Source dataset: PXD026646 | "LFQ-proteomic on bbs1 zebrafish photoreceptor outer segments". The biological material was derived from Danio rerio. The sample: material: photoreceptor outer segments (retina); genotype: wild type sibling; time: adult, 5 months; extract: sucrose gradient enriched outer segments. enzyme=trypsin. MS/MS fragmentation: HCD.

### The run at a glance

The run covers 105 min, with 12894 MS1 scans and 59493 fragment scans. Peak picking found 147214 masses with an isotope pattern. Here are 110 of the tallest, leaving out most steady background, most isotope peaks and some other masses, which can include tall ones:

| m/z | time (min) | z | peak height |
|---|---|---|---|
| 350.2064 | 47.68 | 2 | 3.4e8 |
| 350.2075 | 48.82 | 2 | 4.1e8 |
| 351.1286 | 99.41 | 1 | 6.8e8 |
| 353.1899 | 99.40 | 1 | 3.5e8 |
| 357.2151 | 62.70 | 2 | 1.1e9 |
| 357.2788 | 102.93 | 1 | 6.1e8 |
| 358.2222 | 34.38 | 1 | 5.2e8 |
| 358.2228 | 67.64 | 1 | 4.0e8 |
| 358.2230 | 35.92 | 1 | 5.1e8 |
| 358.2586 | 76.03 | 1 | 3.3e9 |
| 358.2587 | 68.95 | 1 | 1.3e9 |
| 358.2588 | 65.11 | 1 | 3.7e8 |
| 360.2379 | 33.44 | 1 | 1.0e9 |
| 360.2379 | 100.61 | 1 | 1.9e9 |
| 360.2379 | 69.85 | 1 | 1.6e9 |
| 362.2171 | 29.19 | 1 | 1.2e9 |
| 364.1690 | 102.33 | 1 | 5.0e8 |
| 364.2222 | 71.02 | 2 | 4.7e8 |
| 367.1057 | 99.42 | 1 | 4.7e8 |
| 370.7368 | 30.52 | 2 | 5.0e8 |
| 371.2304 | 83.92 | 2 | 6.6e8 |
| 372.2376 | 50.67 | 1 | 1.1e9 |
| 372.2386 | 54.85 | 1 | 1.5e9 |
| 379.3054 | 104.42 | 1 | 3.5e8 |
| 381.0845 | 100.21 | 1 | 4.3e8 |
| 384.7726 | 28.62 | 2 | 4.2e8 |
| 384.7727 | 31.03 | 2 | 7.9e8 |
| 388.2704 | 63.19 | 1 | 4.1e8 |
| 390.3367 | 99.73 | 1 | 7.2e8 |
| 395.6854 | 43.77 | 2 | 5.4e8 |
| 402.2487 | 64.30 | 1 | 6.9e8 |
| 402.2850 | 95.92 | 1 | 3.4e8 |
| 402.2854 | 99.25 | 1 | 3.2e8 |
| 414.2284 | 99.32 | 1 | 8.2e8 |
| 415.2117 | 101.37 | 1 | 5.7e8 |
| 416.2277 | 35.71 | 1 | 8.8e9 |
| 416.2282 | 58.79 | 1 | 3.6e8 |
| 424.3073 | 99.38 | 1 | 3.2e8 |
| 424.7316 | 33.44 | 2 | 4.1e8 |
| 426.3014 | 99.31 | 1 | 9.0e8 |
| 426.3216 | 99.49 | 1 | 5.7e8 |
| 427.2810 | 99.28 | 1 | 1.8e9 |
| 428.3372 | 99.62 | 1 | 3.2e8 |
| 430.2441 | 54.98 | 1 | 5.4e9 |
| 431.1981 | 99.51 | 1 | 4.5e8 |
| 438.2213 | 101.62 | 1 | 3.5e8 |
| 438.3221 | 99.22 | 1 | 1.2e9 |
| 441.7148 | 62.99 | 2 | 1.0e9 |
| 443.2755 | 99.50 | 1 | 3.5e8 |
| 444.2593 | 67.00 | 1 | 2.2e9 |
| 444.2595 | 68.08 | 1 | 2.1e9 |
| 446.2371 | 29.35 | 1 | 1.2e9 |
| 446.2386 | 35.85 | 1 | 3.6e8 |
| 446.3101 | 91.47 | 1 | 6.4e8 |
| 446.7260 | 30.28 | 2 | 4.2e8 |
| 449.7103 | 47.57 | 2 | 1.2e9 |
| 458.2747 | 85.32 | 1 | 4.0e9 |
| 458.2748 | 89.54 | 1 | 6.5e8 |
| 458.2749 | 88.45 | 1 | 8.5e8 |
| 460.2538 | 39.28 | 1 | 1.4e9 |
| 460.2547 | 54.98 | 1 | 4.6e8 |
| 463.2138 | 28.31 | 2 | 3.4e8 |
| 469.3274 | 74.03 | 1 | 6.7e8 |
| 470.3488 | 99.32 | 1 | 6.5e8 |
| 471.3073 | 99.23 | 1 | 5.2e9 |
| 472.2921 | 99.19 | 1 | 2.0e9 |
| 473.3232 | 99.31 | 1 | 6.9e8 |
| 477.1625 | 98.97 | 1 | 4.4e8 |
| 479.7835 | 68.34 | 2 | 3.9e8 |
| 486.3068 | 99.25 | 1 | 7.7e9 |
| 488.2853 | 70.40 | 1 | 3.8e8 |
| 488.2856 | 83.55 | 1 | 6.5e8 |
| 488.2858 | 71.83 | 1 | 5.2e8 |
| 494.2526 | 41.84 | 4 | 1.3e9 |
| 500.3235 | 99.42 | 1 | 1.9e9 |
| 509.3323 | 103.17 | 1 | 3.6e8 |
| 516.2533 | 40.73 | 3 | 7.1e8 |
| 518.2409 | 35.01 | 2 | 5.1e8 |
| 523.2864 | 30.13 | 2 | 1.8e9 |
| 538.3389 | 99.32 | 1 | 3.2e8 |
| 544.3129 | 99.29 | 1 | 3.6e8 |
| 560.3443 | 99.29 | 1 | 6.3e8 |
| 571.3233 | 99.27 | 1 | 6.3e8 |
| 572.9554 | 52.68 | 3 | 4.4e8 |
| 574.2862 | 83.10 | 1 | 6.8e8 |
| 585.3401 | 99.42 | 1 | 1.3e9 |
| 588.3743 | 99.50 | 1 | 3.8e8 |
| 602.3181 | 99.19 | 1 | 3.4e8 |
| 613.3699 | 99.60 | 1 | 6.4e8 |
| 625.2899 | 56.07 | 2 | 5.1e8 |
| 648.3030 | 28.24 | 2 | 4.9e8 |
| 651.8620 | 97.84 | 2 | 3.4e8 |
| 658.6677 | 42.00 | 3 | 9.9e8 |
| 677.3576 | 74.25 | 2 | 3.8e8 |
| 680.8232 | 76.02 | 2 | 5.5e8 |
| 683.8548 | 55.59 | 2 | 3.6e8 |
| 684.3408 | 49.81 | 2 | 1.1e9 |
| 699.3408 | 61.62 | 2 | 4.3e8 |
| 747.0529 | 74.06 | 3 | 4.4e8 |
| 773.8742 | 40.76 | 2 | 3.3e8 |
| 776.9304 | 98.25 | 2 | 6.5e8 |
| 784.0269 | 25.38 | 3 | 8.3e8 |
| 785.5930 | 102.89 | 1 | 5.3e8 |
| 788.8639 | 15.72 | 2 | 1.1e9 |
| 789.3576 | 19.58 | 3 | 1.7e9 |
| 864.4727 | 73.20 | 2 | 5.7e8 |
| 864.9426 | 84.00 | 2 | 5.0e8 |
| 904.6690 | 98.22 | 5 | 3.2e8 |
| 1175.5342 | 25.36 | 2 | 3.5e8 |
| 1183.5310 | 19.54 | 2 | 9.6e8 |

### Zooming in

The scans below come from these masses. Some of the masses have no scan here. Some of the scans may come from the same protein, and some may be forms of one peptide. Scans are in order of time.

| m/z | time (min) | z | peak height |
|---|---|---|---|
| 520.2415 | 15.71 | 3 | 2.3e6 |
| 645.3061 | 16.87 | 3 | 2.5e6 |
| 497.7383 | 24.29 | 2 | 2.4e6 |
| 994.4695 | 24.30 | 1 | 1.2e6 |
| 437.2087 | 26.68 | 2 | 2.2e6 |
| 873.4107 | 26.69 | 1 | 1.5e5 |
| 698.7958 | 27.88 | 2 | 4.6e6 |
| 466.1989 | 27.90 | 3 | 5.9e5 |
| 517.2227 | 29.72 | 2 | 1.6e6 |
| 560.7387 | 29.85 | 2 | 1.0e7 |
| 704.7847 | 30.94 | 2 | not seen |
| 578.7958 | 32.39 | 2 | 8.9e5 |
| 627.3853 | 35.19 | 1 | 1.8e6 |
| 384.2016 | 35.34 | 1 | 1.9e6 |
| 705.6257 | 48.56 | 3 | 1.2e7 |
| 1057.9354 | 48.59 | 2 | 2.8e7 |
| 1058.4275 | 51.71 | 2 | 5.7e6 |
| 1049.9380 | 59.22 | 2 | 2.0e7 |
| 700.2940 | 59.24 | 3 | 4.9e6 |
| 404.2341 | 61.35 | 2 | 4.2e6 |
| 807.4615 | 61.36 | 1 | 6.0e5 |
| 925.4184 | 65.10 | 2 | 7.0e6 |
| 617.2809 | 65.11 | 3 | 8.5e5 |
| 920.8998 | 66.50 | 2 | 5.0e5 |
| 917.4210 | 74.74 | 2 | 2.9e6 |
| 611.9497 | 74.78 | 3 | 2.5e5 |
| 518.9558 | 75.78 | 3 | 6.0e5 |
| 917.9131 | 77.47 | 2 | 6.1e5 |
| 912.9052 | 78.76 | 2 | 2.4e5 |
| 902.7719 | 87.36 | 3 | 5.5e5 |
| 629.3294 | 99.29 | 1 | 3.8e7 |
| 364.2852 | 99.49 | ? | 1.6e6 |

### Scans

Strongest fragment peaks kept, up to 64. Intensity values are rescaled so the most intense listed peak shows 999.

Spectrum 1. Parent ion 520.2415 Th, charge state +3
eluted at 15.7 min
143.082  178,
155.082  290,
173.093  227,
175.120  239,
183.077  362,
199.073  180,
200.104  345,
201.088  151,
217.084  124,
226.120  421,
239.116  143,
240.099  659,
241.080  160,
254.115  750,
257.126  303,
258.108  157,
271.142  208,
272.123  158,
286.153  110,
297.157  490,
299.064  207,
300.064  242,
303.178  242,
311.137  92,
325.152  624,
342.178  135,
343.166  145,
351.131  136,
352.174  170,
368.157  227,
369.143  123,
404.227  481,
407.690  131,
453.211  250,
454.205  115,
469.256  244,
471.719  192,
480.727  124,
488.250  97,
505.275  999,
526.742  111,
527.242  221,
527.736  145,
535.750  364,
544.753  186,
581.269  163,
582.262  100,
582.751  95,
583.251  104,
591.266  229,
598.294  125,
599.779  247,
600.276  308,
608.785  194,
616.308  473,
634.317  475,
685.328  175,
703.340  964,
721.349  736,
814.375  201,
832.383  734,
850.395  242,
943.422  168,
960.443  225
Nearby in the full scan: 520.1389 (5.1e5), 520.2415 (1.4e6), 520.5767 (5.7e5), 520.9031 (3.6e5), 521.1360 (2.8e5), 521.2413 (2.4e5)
Ion assignments: none
Candidate sequences: none found

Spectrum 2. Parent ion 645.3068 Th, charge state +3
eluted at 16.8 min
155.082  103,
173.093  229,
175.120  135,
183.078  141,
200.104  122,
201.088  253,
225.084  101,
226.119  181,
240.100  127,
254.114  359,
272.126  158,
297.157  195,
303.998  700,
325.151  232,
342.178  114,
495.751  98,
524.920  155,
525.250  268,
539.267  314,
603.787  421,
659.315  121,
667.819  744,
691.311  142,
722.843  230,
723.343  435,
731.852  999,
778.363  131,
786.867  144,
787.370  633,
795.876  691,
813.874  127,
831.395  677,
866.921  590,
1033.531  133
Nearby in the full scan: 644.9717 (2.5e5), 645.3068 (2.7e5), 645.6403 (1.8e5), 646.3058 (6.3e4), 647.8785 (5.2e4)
Ion assignments: 175.12 -> y1 +R, 495.75 -> y8++, 539.27 -> y9++ +S, 603.79 -> y10++ +E, 667.82 -> y11++ +Q, 731.85 -> y12++ +Q, 795.88 -> y13++ +Q, 831.40 -> y14++ +A, 866.92 -> y15++ +A, 201.09 -> b2 +EA, 272.13 -> b3 +A, 659.32 -> y11-NH3++, 722.84 -> y12-H2O++, 723.34 -> y12-NH3++, 786.87 -> y13-H2O++, 787.37 -> y13-NH3++, 183.08 -> b2-H2O, 254.11 -> b3-H2O, 325.15 -> b4-H2O, 173.09 -> a2, 200.10 -> int AQ, 342.18 -> int AAAQ
Candidate sequences:
- EAAAQQQESETTQRAER with an M+1 precursor | high

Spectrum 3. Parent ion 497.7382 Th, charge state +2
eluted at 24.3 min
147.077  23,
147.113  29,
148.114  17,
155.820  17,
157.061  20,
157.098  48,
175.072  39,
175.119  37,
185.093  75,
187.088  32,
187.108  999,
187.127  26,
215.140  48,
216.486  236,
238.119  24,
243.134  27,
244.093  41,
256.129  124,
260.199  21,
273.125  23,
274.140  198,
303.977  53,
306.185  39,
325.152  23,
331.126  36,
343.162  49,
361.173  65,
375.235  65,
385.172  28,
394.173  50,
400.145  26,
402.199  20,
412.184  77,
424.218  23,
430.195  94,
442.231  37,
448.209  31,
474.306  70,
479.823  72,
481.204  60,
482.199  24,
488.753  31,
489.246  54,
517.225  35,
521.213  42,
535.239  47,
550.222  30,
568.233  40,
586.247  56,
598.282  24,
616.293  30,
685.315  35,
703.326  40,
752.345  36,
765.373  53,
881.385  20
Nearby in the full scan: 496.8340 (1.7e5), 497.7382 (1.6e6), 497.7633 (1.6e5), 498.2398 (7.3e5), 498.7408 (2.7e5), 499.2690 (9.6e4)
Ion assignments: 187.11 -> y2 +PA, 175.07 -> b2 +SS, 274.14 -> b3 +V, 361.17 -> b4 +S, 448.21 -> b5 +S, 535.24 -> b6 +S, 442.23 -> y5-H2O, 616.29 -> y7-H2O, 157.06 -> b2-H2O, 256.13 -> b3-H2O, 343.16 -> b4-H2O, 430.20 -> b5-H2O, 517.23 -> b6-H2O, 703.33 -> b8-H2O, 147.08 -> a2, 157.10 -> int SP-CO, 185.09 -> int SP
Candidate sequences:
- SSVSSSSVSPA | high

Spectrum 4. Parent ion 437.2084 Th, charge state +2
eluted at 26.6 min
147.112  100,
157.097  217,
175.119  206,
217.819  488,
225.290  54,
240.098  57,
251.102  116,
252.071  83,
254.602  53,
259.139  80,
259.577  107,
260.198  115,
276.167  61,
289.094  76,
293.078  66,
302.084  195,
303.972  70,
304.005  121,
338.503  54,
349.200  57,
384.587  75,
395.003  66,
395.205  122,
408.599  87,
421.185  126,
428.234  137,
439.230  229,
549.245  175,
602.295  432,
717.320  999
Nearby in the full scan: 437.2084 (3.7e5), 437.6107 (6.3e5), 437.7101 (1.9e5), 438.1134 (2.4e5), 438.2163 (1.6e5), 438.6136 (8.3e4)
Ion assignments: 175.12 -> y1 +R, 276.17 -> y2 +T, 439.23 -> y3 +Y, 602.30 -> y4 +Y, 717.32 -> y5 +D, 157.10 -> b2 +GV, 259.14 -> y2-NH3
Candidate sequences:
- GVDYYTR | high

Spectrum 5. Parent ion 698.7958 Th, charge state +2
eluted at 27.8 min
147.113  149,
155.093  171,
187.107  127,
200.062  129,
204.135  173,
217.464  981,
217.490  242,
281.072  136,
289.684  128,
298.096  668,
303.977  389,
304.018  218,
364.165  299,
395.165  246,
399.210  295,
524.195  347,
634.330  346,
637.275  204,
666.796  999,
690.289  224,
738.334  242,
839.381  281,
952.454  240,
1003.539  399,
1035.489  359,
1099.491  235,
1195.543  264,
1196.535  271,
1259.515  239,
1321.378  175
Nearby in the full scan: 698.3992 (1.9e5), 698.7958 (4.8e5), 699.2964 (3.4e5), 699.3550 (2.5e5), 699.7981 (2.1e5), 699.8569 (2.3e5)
Ion assignments: 147.11 -> y1 +K, 204.14 -> y2 +G, 364.17 -> y3 +C(cam), 524.20 -> y4 +C(cam), 637.28 -> y5 +L, 738.33 -> y6 +T, 839.38 -> y7 +T, 952.45 -> y8 +I, 1099.49 -> y9 +M(ox), 1259.52 -> y10 +C(cam), 298.10 -> b2 +HC(cam), 187.11 -> y2-NH3, 1035.49 -> y9-CH4SO, 666.80 -> prec-CH4SO++, 690.29 -> prec-NH3++
Candidate sequences:
- HC(cam)M(ox)ITTLC(cam)C(cam)GK | high

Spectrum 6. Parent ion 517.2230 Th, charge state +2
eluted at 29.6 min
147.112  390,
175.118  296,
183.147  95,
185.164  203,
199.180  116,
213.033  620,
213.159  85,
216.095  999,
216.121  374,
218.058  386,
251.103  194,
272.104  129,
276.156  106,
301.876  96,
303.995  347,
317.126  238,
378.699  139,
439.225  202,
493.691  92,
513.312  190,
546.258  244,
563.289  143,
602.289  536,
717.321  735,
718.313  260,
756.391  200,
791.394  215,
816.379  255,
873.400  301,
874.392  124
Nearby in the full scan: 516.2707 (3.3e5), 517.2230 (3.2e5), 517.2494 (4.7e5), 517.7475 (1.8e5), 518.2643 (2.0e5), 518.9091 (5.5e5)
Against scan 4, the neutral mass is about 160.03 Da heavier. Recurring here: scan 4's y1, y3, y4 and y5. Shifted by that mass: that scan's b2 to 317.13 (b3 here).
Ion assignments: 175.12 -> y1 +R, 439.23 -> y3 +YT, 602.29 -> y4 +Y, 717.32 -> y5 +D, 816.38 -> y6 +V, 873.40 -> y7 +G, 218.06 -> b2 +C(cam)G, 317.13 -> b3 +V
Candidate sequences:
- C(cam)GVDYYTR | high

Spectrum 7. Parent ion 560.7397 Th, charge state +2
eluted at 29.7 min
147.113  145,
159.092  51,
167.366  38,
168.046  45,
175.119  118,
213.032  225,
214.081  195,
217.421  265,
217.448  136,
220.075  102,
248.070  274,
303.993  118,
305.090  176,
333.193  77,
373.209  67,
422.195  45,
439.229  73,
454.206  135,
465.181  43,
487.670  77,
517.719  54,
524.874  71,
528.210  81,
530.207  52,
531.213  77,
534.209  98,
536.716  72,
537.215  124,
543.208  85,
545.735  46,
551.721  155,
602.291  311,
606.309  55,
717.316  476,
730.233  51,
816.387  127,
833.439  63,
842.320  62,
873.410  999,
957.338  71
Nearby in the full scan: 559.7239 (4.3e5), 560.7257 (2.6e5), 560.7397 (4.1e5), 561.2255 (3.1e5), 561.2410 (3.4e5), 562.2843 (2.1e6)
Compared with scan 6, this peptide measures about 87.03 Da heavier. Recurring here: that scan's y1, y3, y4, y5, y6 and y7. Moved by the same mass: scan 6's b2 to 305.09 (b3 here).
Ion assignments: 175.12 -> y1 +R, 439.23 -> y3 +YT, 602.29 -> y4 +Y, 717.32 -> y5 +D, 816.39 -> y6 +V, 873.41 -> y7 +G, 248.07 -> b2 +SC(cam), 305.09 -> b3 +G, 220.08 -> a2, 543.21 -> int DYYT
Candidate sequences:
- SC(cam)GVDYYTR | high

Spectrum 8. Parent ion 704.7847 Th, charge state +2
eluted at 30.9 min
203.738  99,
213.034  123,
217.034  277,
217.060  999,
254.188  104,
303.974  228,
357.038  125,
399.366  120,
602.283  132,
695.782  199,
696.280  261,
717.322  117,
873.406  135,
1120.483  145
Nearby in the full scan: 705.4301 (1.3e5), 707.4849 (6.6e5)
Compared with scan 7, the neutral mass is about 288.09 Da heavier. Shared peaks include scan 7's y4, y5 and y7.
Ion assignments: 602.28 -> y4, 717.32 -> y5 +D, 873.41 -> y7 +GV, 1120.48 -> y9 +SC(cam), 695.78 -> prec-H2O++, 696.28 -> prec-NH3++
Candidate sequences:
- QC(cam)SC(cam)GVDYYTR | fairly high

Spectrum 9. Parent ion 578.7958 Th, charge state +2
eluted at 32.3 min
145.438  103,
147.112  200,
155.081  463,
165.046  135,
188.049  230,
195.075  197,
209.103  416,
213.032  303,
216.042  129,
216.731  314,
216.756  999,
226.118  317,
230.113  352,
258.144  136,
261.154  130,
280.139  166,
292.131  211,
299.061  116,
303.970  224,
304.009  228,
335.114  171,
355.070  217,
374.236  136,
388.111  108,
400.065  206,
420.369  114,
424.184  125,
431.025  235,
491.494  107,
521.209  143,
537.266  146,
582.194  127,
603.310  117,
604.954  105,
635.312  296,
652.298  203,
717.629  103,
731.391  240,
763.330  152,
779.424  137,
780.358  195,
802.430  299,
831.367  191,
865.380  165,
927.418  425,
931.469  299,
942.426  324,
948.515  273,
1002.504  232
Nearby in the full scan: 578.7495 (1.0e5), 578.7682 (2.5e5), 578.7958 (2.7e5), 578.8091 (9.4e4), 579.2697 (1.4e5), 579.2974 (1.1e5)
Ion assignments: 147.11 -> y1 +K, 374.24 -> y3 +VQ, 731.39 -> y6 +DEL, 802.43 -> y7 +A, 931.47 -> y8 +E, 1002.50 -> y9 +A, 155.08 -> b2 +GP, 226.12 -> b3 +A, 258.14 -> y2-NH3
Candidate sequences:
- GPAEADELVQK | high

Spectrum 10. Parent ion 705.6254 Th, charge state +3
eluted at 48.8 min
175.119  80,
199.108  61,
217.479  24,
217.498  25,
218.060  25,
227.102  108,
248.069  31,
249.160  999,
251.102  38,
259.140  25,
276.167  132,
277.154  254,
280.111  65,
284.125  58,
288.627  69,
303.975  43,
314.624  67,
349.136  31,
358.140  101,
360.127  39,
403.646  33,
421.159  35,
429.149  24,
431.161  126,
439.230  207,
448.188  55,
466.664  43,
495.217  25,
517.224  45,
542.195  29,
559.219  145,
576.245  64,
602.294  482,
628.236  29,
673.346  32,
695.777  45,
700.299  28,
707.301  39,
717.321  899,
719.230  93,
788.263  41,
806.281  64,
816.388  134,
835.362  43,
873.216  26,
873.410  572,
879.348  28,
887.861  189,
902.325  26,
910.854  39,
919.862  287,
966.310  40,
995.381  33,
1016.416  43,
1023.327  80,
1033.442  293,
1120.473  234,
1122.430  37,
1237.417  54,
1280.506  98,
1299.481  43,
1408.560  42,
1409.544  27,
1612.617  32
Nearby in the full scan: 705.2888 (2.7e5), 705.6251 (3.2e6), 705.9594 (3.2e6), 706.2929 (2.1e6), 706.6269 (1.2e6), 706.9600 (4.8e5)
Compared with scan 8, the neutral mass is about 706.30 Da heavier. Shared peaks include scan 8's y4, y5, y7 and y9.
Ion assignments: 175.12 -> y1 +R, 276.17 -> y2 +T, 439.23 -> y3 +Y, 602.29 -> y4 +Y, 717.32 -> y5 +D, 816.39 -> y6 +V, 873.41 -> y7 +G, 1033.44 -> y8 +C(cam), 517.22 -> y8++, 1120.47 -> y9 +S, 1280.51 -> y10 +C(cam), 1408.56 -> y11 +Q, 1612.62 -> y13 +GM(ox), 919.86 -> y15++ +PE, 277.15 -> b2 +YI, 707.30 -> b6, 835.36 -> b7 +Q, 1299.48 -> b11, 700.30 -> y5-NH3, 1016.42 -> y8-NH3, 695.78 -> y11-H2O++, 887.86 -> y15-CH4SO++, 910.85 -> y15-H2O++, 249.16 -> a2, 199.11 -> int PE-CO, 218.06 -> int C(cam)G, 227.10 -> int PE, 248.07 -> int C(cam)S, 284.13 -> int PEG, 431.16 -> int PEGM(ox), 559.22 -> int PEGM(ox)Q
Candidate sequences:
- YIPEGM(ox)QC(cam)SC(cam)GVDYYTR | high

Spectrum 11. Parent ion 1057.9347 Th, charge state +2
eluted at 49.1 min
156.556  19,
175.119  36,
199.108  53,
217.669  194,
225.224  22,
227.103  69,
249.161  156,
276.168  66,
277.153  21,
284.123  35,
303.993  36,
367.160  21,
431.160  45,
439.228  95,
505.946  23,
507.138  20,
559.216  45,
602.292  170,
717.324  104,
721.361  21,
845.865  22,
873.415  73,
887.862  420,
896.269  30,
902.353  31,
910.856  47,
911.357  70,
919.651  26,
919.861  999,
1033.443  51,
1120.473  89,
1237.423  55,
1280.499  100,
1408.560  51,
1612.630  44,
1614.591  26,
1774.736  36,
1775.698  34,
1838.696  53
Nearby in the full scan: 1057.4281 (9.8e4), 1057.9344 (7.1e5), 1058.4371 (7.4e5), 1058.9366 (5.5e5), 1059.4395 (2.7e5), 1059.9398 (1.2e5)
Same neutral mass as scan 10, at another charge and at about the same time. The peaks in common include that scan's y5, y7, y8, y9, y10, y11, y13 and y15++.
Ion assignments: 175.12 -> y1 +R, 276.17 -> y2 +T, 439.23 -> y3 +Y, 602.29 -> y4 +Y, 717.32 -> y5 +D, 873.42 -> y7 +GV, 1033.44 -> y8 +C(cam), 1120.47 -> y9 +S, 1280.50 -> y10 +C(cam), 1408.56 -> y11 +Q, 1612.63 -> y13 +GM(ox), 1838.70 -> y15 +PE, 919.86 -> y15++, 277.15 -> b2 +YI, 887.86 -> y15-CH4SO++, 910.86 -> y15-H2O++, 911.36 -> y15-NH3++, 1775.70 -> b15-CH4SO, 249.16 -> a2, 199.11 -> int PE-CO, 227.10 -> int PE, 284.12 -> int PEG, 431.16 -> int PEGM(ox), 559.22 -> int PEGM(ox)Q
Candidate sequences:
- YIPEGM(ox)QC(cam)SC(cam)GVDYYTR | high

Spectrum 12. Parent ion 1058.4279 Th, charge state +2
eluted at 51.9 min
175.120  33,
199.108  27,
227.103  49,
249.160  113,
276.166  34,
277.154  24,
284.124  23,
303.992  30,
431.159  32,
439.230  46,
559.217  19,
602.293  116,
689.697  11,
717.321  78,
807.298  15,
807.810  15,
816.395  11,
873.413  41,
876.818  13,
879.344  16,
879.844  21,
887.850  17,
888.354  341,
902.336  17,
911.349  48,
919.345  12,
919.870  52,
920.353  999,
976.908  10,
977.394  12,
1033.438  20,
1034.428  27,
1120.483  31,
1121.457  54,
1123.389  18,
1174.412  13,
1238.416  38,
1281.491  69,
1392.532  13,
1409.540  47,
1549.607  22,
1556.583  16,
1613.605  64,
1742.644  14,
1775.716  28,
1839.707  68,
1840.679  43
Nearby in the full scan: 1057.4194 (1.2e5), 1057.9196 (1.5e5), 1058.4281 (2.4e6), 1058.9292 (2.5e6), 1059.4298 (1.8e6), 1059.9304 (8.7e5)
Ion assignments: none
Candidate sequences: not identified

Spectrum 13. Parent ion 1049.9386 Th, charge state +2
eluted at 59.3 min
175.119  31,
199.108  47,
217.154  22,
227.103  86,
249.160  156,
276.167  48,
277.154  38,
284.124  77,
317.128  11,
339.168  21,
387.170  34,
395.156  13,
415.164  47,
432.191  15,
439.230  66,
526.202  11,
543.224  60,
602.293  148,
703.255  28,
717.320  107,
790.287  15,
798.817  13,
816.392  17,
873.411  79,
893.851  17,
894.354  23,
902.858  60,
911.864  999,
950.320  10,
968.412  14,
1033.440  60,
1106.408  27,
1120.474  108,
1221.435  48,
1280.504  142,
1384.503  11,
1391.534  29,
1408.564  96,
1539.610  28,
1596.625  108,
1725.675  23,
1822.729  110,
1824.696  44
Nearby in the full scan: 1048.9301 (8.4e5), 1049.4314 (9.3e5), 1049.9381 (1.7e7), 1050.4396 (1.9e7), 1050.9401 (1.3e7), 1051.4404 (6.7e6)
Against scan 10, this peptide measures about 15.99 Da lighter. Shared peaks include that scan's y4, y5, y6, y7, y8, y9, y10 and y11. Shifted by that mass, divided by the ion's charge: that scan's y13 to 1596.63, y15++ to 911.86.
Ion assignments: 175.12 -> y1 +R, 276.17 -> y2 +T, 439.23 -> y3 +Y, 602.29 -> y4 +Y, 717.32 -> y5 +D, 816.39 -> y6 +V, 873.41 -> y7 +G, 1033.44 -> y8 +C(cam), 1120.47 -> y9 +S, 1280.50 -> y10 +C(cam), 1408.56 -> y11 +Q, 1539.61 -> y12 +M, 1596.63 -> y13 +G, 798.82 -> y13++, 1725.68 -> y14 +E, 1822.73 -> y15 +P, 911.86 -> y15++, 968.41 -> y16++ +I, 277.15 -> b2 +YI, 1391.53 -> y11-NH3, 902.86 -> y15-H2O++, 249.16 -> a2, 199.11 -> int PE-CO, 227.10 -> int PE, 284.12 -> int PEG, 317.13 -> int GMQ, 415.16 -> int PEGM, 543.22 -> int PEGMQ, 703.26 -> int PEGMQC(cam)
Candidate sequences:
- YIPEGMQC(cam)SC(cam)GVDYYTR | high

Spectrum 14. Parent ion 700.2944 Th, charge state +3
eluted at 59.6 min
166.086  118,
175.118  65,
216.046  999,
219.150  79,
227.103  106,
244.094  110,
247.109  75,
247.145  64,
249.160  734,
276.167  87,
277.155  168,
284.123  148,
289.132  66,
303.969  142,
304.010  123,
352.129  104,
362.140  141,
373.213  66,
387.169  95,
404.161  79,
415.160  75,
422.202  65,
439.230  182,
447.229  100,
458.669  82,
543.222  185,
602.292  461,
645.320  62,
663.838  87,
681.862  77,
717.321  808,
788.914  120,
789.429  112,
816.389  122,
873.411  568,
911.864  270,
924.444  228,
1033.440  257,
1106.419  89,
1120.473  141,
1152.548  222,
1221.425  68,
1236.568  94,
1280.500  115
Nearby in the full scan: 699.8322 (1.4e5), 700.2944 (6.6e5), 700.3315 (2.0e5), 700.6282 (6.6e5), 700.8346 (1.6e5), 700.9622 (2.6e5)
Same neutral mass as scan 13, at another charge and at about the same time. Shared peaks include scan 13's y4, y5, y6, y7, y8, y9, y10 and y15++.
Ion assignments: 175.12 -> y1 +R, 276.17 -> y2 +T, 439.23 -> y3 +Y, 602.29 -> y4 +Y, 717.32 -> y5 +D, 816.39 -> y6 +V, 873.41 -> y7 +G, 1033.44 -> y8 +C(cam), 1120.47 -> y9 +S, 1280.50 -> y10 +C(cam), 911.86 -> y15++, 277.16 -> b2 +YI, 422.20 -> y3-NH3, 249.16 -> a2, 227.10 -> int PE, 284.12 -> int PEG, 404.16 -> int SC(cam)GV, 543.22 -> int PEGMQ
Candidate sequences:
- YIPEGMQC(cam)SC(cam)GVDYYTR | high

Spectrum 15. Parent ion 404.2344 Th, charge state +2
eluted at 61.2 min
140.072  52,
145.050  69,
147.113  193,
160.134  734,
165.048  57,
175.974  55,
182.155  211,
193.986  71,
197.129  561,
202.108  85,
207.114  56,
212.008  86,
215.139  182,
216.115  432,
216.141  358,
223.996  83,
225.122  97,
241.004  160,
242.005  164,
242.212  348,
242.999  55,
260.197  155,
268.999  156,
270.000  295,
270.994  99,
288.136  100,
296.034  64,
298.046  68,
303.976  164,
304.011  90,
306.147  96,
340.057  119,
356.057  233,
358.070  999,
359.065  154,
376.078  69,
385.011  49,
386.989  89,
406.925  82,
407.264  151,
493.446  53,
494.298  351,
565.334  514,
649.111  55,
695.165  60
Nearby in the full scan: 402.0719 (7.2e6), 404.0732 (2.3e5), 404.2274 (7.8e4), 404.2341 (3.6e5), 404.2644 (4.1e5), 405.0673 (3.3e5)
Ion assignments: 147.11 -> y1 +K, 260.20 -> y2 +L, 407.26 -> y3 +F, 494.30 -> y4 +S, 565.33 -> y5 +A, 225.12 -> b2-H2O, 215.14 -> a2
Candidate sequences:
- ELASFLK | high

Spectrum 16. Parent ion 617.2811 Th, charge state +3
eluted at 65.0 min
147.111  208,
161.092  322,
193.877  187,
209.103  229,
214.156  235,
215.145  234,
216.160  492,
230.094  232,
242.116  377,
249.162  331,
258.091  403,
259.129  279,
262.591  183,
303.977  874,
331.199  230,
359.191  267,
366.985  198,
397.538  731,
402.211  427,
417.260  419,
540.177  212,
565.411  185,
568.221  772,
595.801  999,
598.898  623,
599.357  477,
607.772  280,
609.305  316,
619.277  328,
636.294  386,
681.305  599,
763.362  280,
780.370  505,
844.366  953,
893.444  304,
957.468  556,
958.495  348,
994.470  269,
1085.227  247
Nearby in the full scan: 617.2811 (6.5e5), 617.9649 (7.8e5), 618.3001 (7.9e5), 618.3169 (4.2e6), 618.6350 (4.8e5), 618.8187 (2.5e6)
Ion assignments: 147.11 -> y1 +K, 568.22 -> y4 +C(cam)M(ox)N, 681.31 -> y5 +I, 844.37 -> y6 +Y, 607.77 -> y9++ +PC(cam)I, 359.19 -> b4, 636.29 -> b6 +YN, 780.37 -> y6-CH4SO, 242.12 -> b3-H2O, 619.28 -> b6-NH3, 161.09 -> a2, 331.20 -> a4
Candidate sequences:
- TSAVYNPC(cam)IYIC(cam)M(ox)NK | high

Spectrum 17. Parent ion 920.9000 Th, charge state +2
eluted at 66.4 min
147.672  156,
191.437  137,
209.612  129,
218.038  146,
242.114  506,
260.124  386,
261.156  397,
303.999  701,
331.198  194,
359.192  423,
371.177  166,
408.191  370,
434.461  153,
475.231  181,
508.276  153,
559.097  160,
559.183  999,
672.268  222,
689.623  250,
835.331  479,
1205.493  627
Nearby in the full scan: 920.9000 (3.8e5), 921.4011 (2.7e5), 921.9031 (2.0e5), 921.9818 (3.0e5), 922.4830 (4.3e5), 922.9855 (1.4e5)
Compared with scan 16, this peptide measures about 9.04 Da lighter. The peaks in common include that scan's b4. Moved by the same mass: that scan's y4 to 559.18, y5 to 672.27, y6 to 835.33.
Ion assignments: 261.16 -> y2 +NK, 408.19 -> y3 +M(ox), 559.18 -> y4 +C(triox), 672.27 -> y5 +I, 835.33 -> y6 +Y, 1205.49 -> y9 +PC(cam)I, 260.12 -> b3 +TSA, 359.19 -> b4 +V, 242.11 -> b3-H2O, 331.20 -> a4, 371.18 -> int PC(cam)I
Candidate sequences:
- TSAVYNPC(cam)IYIC(triox)M(ox)NK | fairly high

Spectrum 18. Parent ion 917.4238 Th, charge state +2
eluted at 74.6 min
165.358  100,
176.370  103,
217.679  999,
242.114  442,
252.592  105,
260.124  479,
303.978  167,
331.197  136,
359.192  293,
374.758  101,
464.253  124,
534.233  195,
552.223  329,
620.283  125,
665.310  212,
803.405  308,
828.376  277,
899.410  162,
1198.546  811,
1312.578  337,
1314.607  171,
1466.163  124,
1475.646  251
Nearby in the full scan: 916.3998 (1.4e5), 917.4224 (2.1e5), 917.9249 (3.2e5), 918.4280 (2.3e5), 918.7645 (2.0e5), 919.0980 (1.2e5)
Compared with scan 16, the neutral mass is about 15.99 Da lighter. The peaks in common include scan 16's b4. Moved by the same mass: that scan's y4 to 552.22, y5 to 665.31, y6 to 828.38.
Ion assignments: 552.22 -> y4, 665.31 -> y5 +I, 828.38 -> y6 +Y, 1198.55 -> y9 +PC(cam)I, 1312.58 -> y10 +N, 1475.65 -> y11 +Y, 260.12 -> b3 +TSA, 359.19 -> b4 +V, 242.11 -> b3-H2O, 331.20 -> a4
Candidate sequences:
- TSAVYNPC(cam)IYIC(cam)MNK | high

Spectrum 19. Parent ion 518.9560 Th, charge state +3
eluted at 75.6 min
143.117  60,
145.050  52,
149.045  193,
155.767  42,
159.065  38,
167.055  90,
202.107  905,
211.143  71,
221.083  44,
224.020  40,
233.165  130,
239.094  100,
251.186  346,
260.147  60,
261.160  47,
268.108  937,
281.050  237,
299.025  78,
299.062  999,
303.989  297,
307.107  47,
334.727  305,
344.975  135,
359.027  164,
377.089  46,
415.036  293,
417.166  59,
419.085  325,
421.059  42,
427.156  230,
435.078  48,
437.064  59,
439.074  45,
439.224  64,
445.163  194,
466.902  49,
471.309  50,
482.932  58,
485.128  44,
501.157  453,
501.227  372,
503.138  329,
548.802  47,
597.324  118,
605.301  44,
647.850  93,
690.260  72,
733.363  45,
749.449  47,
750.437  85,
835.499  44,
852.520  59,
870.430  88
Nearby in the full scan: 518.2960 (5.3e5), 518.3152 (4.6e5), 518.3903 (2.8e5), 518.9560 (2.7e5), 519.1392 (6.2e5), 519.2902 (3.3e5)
Ion assignments: 733.36 -> y6, 870.43 -> y7 +H, 548.80 -> y9++ +LL, 597.32 -> y10++ +P, 647.85 -> y11++ +T, 261.16 -> b2 +IF, 233.17 -> a2
Candidate sequences:
- IFTPLLHQIESEK | fairly high

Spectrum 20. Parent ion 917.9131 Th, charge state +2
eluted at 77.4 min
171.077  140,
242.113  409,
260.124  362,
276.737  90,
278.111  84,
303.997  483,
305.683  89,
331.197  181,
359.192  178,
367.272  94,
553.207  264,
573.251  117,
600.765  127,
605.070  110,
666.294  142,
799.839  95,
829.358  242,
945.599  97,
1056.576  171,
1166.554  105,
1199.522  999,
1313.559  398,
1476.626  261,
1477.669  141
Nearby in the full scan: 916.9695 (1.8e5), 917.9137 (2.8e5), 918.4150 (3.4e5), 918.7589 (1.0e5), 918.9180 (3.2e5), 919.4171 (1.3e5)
Compared with scan 18, this peptide measures about 0.98 Da heavier. Recurring here: that scan's b3 and b4. Shifted by that mass: that scan's y4 to 553.21, y5 to 666.29, y6 to 829.36, y9 to 1199.52, y10 to 1313.56.
Ion assignments: 553.21 -> y4, 666.29 -> y5 +I, 829.36 -> y6 +Y, 1199.52 -> y9 +PC(cam)I, 1313.56 -> y10 +N, 1476.63 -> y11 +Y, 260.12 -> b3 +TSA, 359.19 -> b4 +V, 171.08 -> b2-H2O, 242.11 -> b3-H2O, 331.20 -> a4, 278.11 -> int YN
Candidate sequences:
- TSAVYNPC(cam)IYIC(cam)MN(deam)K | fairly high

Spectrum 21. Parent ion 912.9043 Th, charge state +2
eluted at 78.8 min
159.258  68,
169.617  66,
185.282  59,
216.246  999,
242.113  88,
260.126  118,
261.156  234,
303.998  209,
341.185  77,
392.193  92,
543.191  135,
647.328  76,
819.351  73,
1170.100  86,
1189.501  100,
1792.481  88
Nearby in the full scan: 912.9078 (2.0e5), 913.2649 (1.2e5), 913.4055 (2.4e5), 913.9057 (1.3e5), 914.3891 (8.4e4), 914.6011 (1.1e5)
Ion assignments: 261.16 -> y2 +NK, 392.19 -> y3 +M, 543.19 -> y4 +C(triox), 819.35 -> y6 +YI, 1189.50 -> y9 +PC(cam)I, 260.13 -> b3 +TSA, 242.11 -> b3-H2O, 341.19 -> b4-H2O
Candidate sequences:
- TSAVYNPC(cam)IYIC(triox)MNK | low

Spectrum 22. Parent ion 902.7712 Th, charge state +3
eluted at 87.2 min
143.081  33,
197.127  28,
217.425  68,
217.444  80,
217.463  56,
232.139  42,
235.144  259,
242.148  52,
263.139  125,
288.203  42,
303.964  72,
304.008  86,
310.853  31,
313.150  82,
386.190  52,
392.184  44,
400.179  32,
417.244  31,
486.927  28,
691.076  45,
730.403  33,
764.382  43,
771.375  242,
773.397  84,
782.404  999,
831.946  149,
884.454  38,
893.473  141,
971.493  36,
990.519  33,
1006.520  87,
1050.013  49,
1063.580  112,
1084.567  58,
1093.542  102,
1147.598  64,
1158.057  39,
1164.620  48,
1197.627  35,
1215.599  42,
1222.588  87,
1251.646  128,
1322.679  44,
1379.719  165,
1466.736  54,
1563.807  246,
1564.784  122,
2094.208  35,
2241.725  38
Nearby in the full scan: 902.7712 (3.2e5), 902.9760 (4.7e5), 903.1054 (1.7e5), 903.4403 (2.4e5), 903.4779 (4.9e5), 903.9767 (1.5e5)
Ion assignments: 771.38 -> y8, 386.19 -> y8++, 884.45 -> y9 +L, 971.49 -> y10 +S, 1084.57 -> y11 +L, 831.95 -> y16++, 1006.52 -> y19++ +FSD, 1050.01 -> y20++ +S, 1093.54 -> y21++ +S, 1158.06 -> y22++ +E, 1222.59 -> y23++ +E, 263.14 -> b2 +YV, 392.18 -> b3 +E, 235.14 -> a2
Candidate sequences:
- YVEESSFSDLNTHLLSLPGGAEANR | fairly high
Likely interfering peptide: AAVPSGASTGIYEALELR (2+, m/z 902.98): 143.08 -> b2, 242.15 -> b3, 288.20 -> y2, 417.24 -> y3, 893.47 -> y7, 1063.58 -> y9, 1164.62 -> y10, 1379.72 -> y13, 1563.81 -> y15

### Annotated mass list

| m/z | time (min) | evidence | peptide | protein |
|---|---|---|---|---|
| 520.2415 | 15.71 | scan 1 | unlabelled | - |
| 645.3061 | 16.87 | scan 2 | EAAAQQQESETTQRAER with an M+1 precursor | rho |
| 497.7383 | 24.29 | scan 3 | SSVSSSSVSPA | rho |
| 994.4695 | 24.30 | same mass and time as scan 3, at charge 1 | SSVSSSSVSPA | rho |
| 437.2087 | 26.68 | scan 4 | GVDYYTR | rho |
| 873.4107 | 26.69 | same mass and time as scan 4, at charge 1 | GVDYYTR | rho |
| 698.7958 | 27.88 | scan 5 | HC(cam)M(ox)ITTLC(cam)C(cam)GK | rho |
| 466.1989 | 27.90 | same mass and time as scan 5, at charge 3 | HC(cam)M(ox)ITTLC(cam)C(cam)GK | rho |
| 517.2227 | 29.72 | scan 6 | C(cam)GVDYYTR | rho |
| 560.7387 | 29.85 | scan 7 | SC(cam)GVDYYTR | rho |
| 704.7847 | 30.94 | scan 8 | QC(cam)SC(cam)GVDYYTR | rho |
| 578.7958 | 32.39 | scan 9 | GPAEADELVQK | g6pd |
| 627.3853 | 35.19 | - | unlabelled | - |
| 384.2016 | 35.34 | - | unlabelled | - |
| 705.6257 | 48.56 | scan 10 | YIPEGM(ox)QC(cam)SC(cam)GVDYYTR | rho |
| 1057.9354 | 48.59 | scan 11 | YIPEGM(ox)QC(cam)SC(cam)GVDYYTR | rho |
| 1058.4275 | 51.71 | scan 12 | unlabelled | - |
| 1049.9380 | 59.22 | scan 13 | YIPEGMQC(cam)SC(cam)GVDYYTR | rho |
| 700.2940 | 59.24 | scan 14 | YIPEGMQC(cam)SC(cam)GVDYYTR | rho |
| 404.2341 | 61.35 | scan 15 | ELASFLK | s100a10b |
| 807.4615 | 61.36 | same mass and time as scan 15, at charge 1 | ELASFLK | s100a10b |
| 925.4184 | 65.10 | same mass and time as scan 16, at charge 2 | TSAVYNPC(cam)IYIC(cam)M(ox)NK | rho |
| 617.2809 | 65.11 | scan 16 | TSAVYNPC(cam)IYIC(cam)M(ox)NK | rho |
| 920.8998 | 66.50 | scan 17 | TSAVYNPC(cam)IYIC(triox)M(ox)NK | rho |
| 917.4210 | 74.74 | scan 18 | TSAVYNPC(cam)IYIC(cam)MNK | rho |
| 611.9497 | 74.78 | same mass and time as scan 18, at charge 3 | TSAVYNPC(cam)IYIC(cam)MNK | rho |
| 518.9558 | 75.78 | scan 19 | IFTPLLHQIESEK | g6pd |
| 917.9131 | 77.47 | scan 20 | TSAVYNPC(cam)IYIC(cam)MN(deam)K | rho |
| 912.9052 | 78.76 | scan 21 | TSAVYNPC(cam)IYIC(triox)MNK (only a guess) | rho, if the peptide is right |
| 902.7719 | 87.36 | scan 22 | YVEESSFSDLNTHLLSLPGGAEANR | g6pd |
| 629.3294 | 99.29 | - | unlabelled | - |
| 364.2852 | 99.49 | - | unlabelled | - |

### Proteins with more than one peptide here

- Scans 2, 3, 4, 5, 6, 7, 8, 10, 11, 13, 14, 16, 17, 18 and 20: 9 peptides of Rhodopsin (rho, P35359). These scans cover residues 178-194, 232-248, 297-311, 315-325 and 344-354 of its 354 residues. Scan 21 may belong here too.
- Scans 9, 19 and 22: 3 peptides of Glucose-6-phosphate 1-dehydrogenase (g6pd, A0A8M2B959). These scans cover residues 131-155, 483-495 and 507-517 of its 534 residues.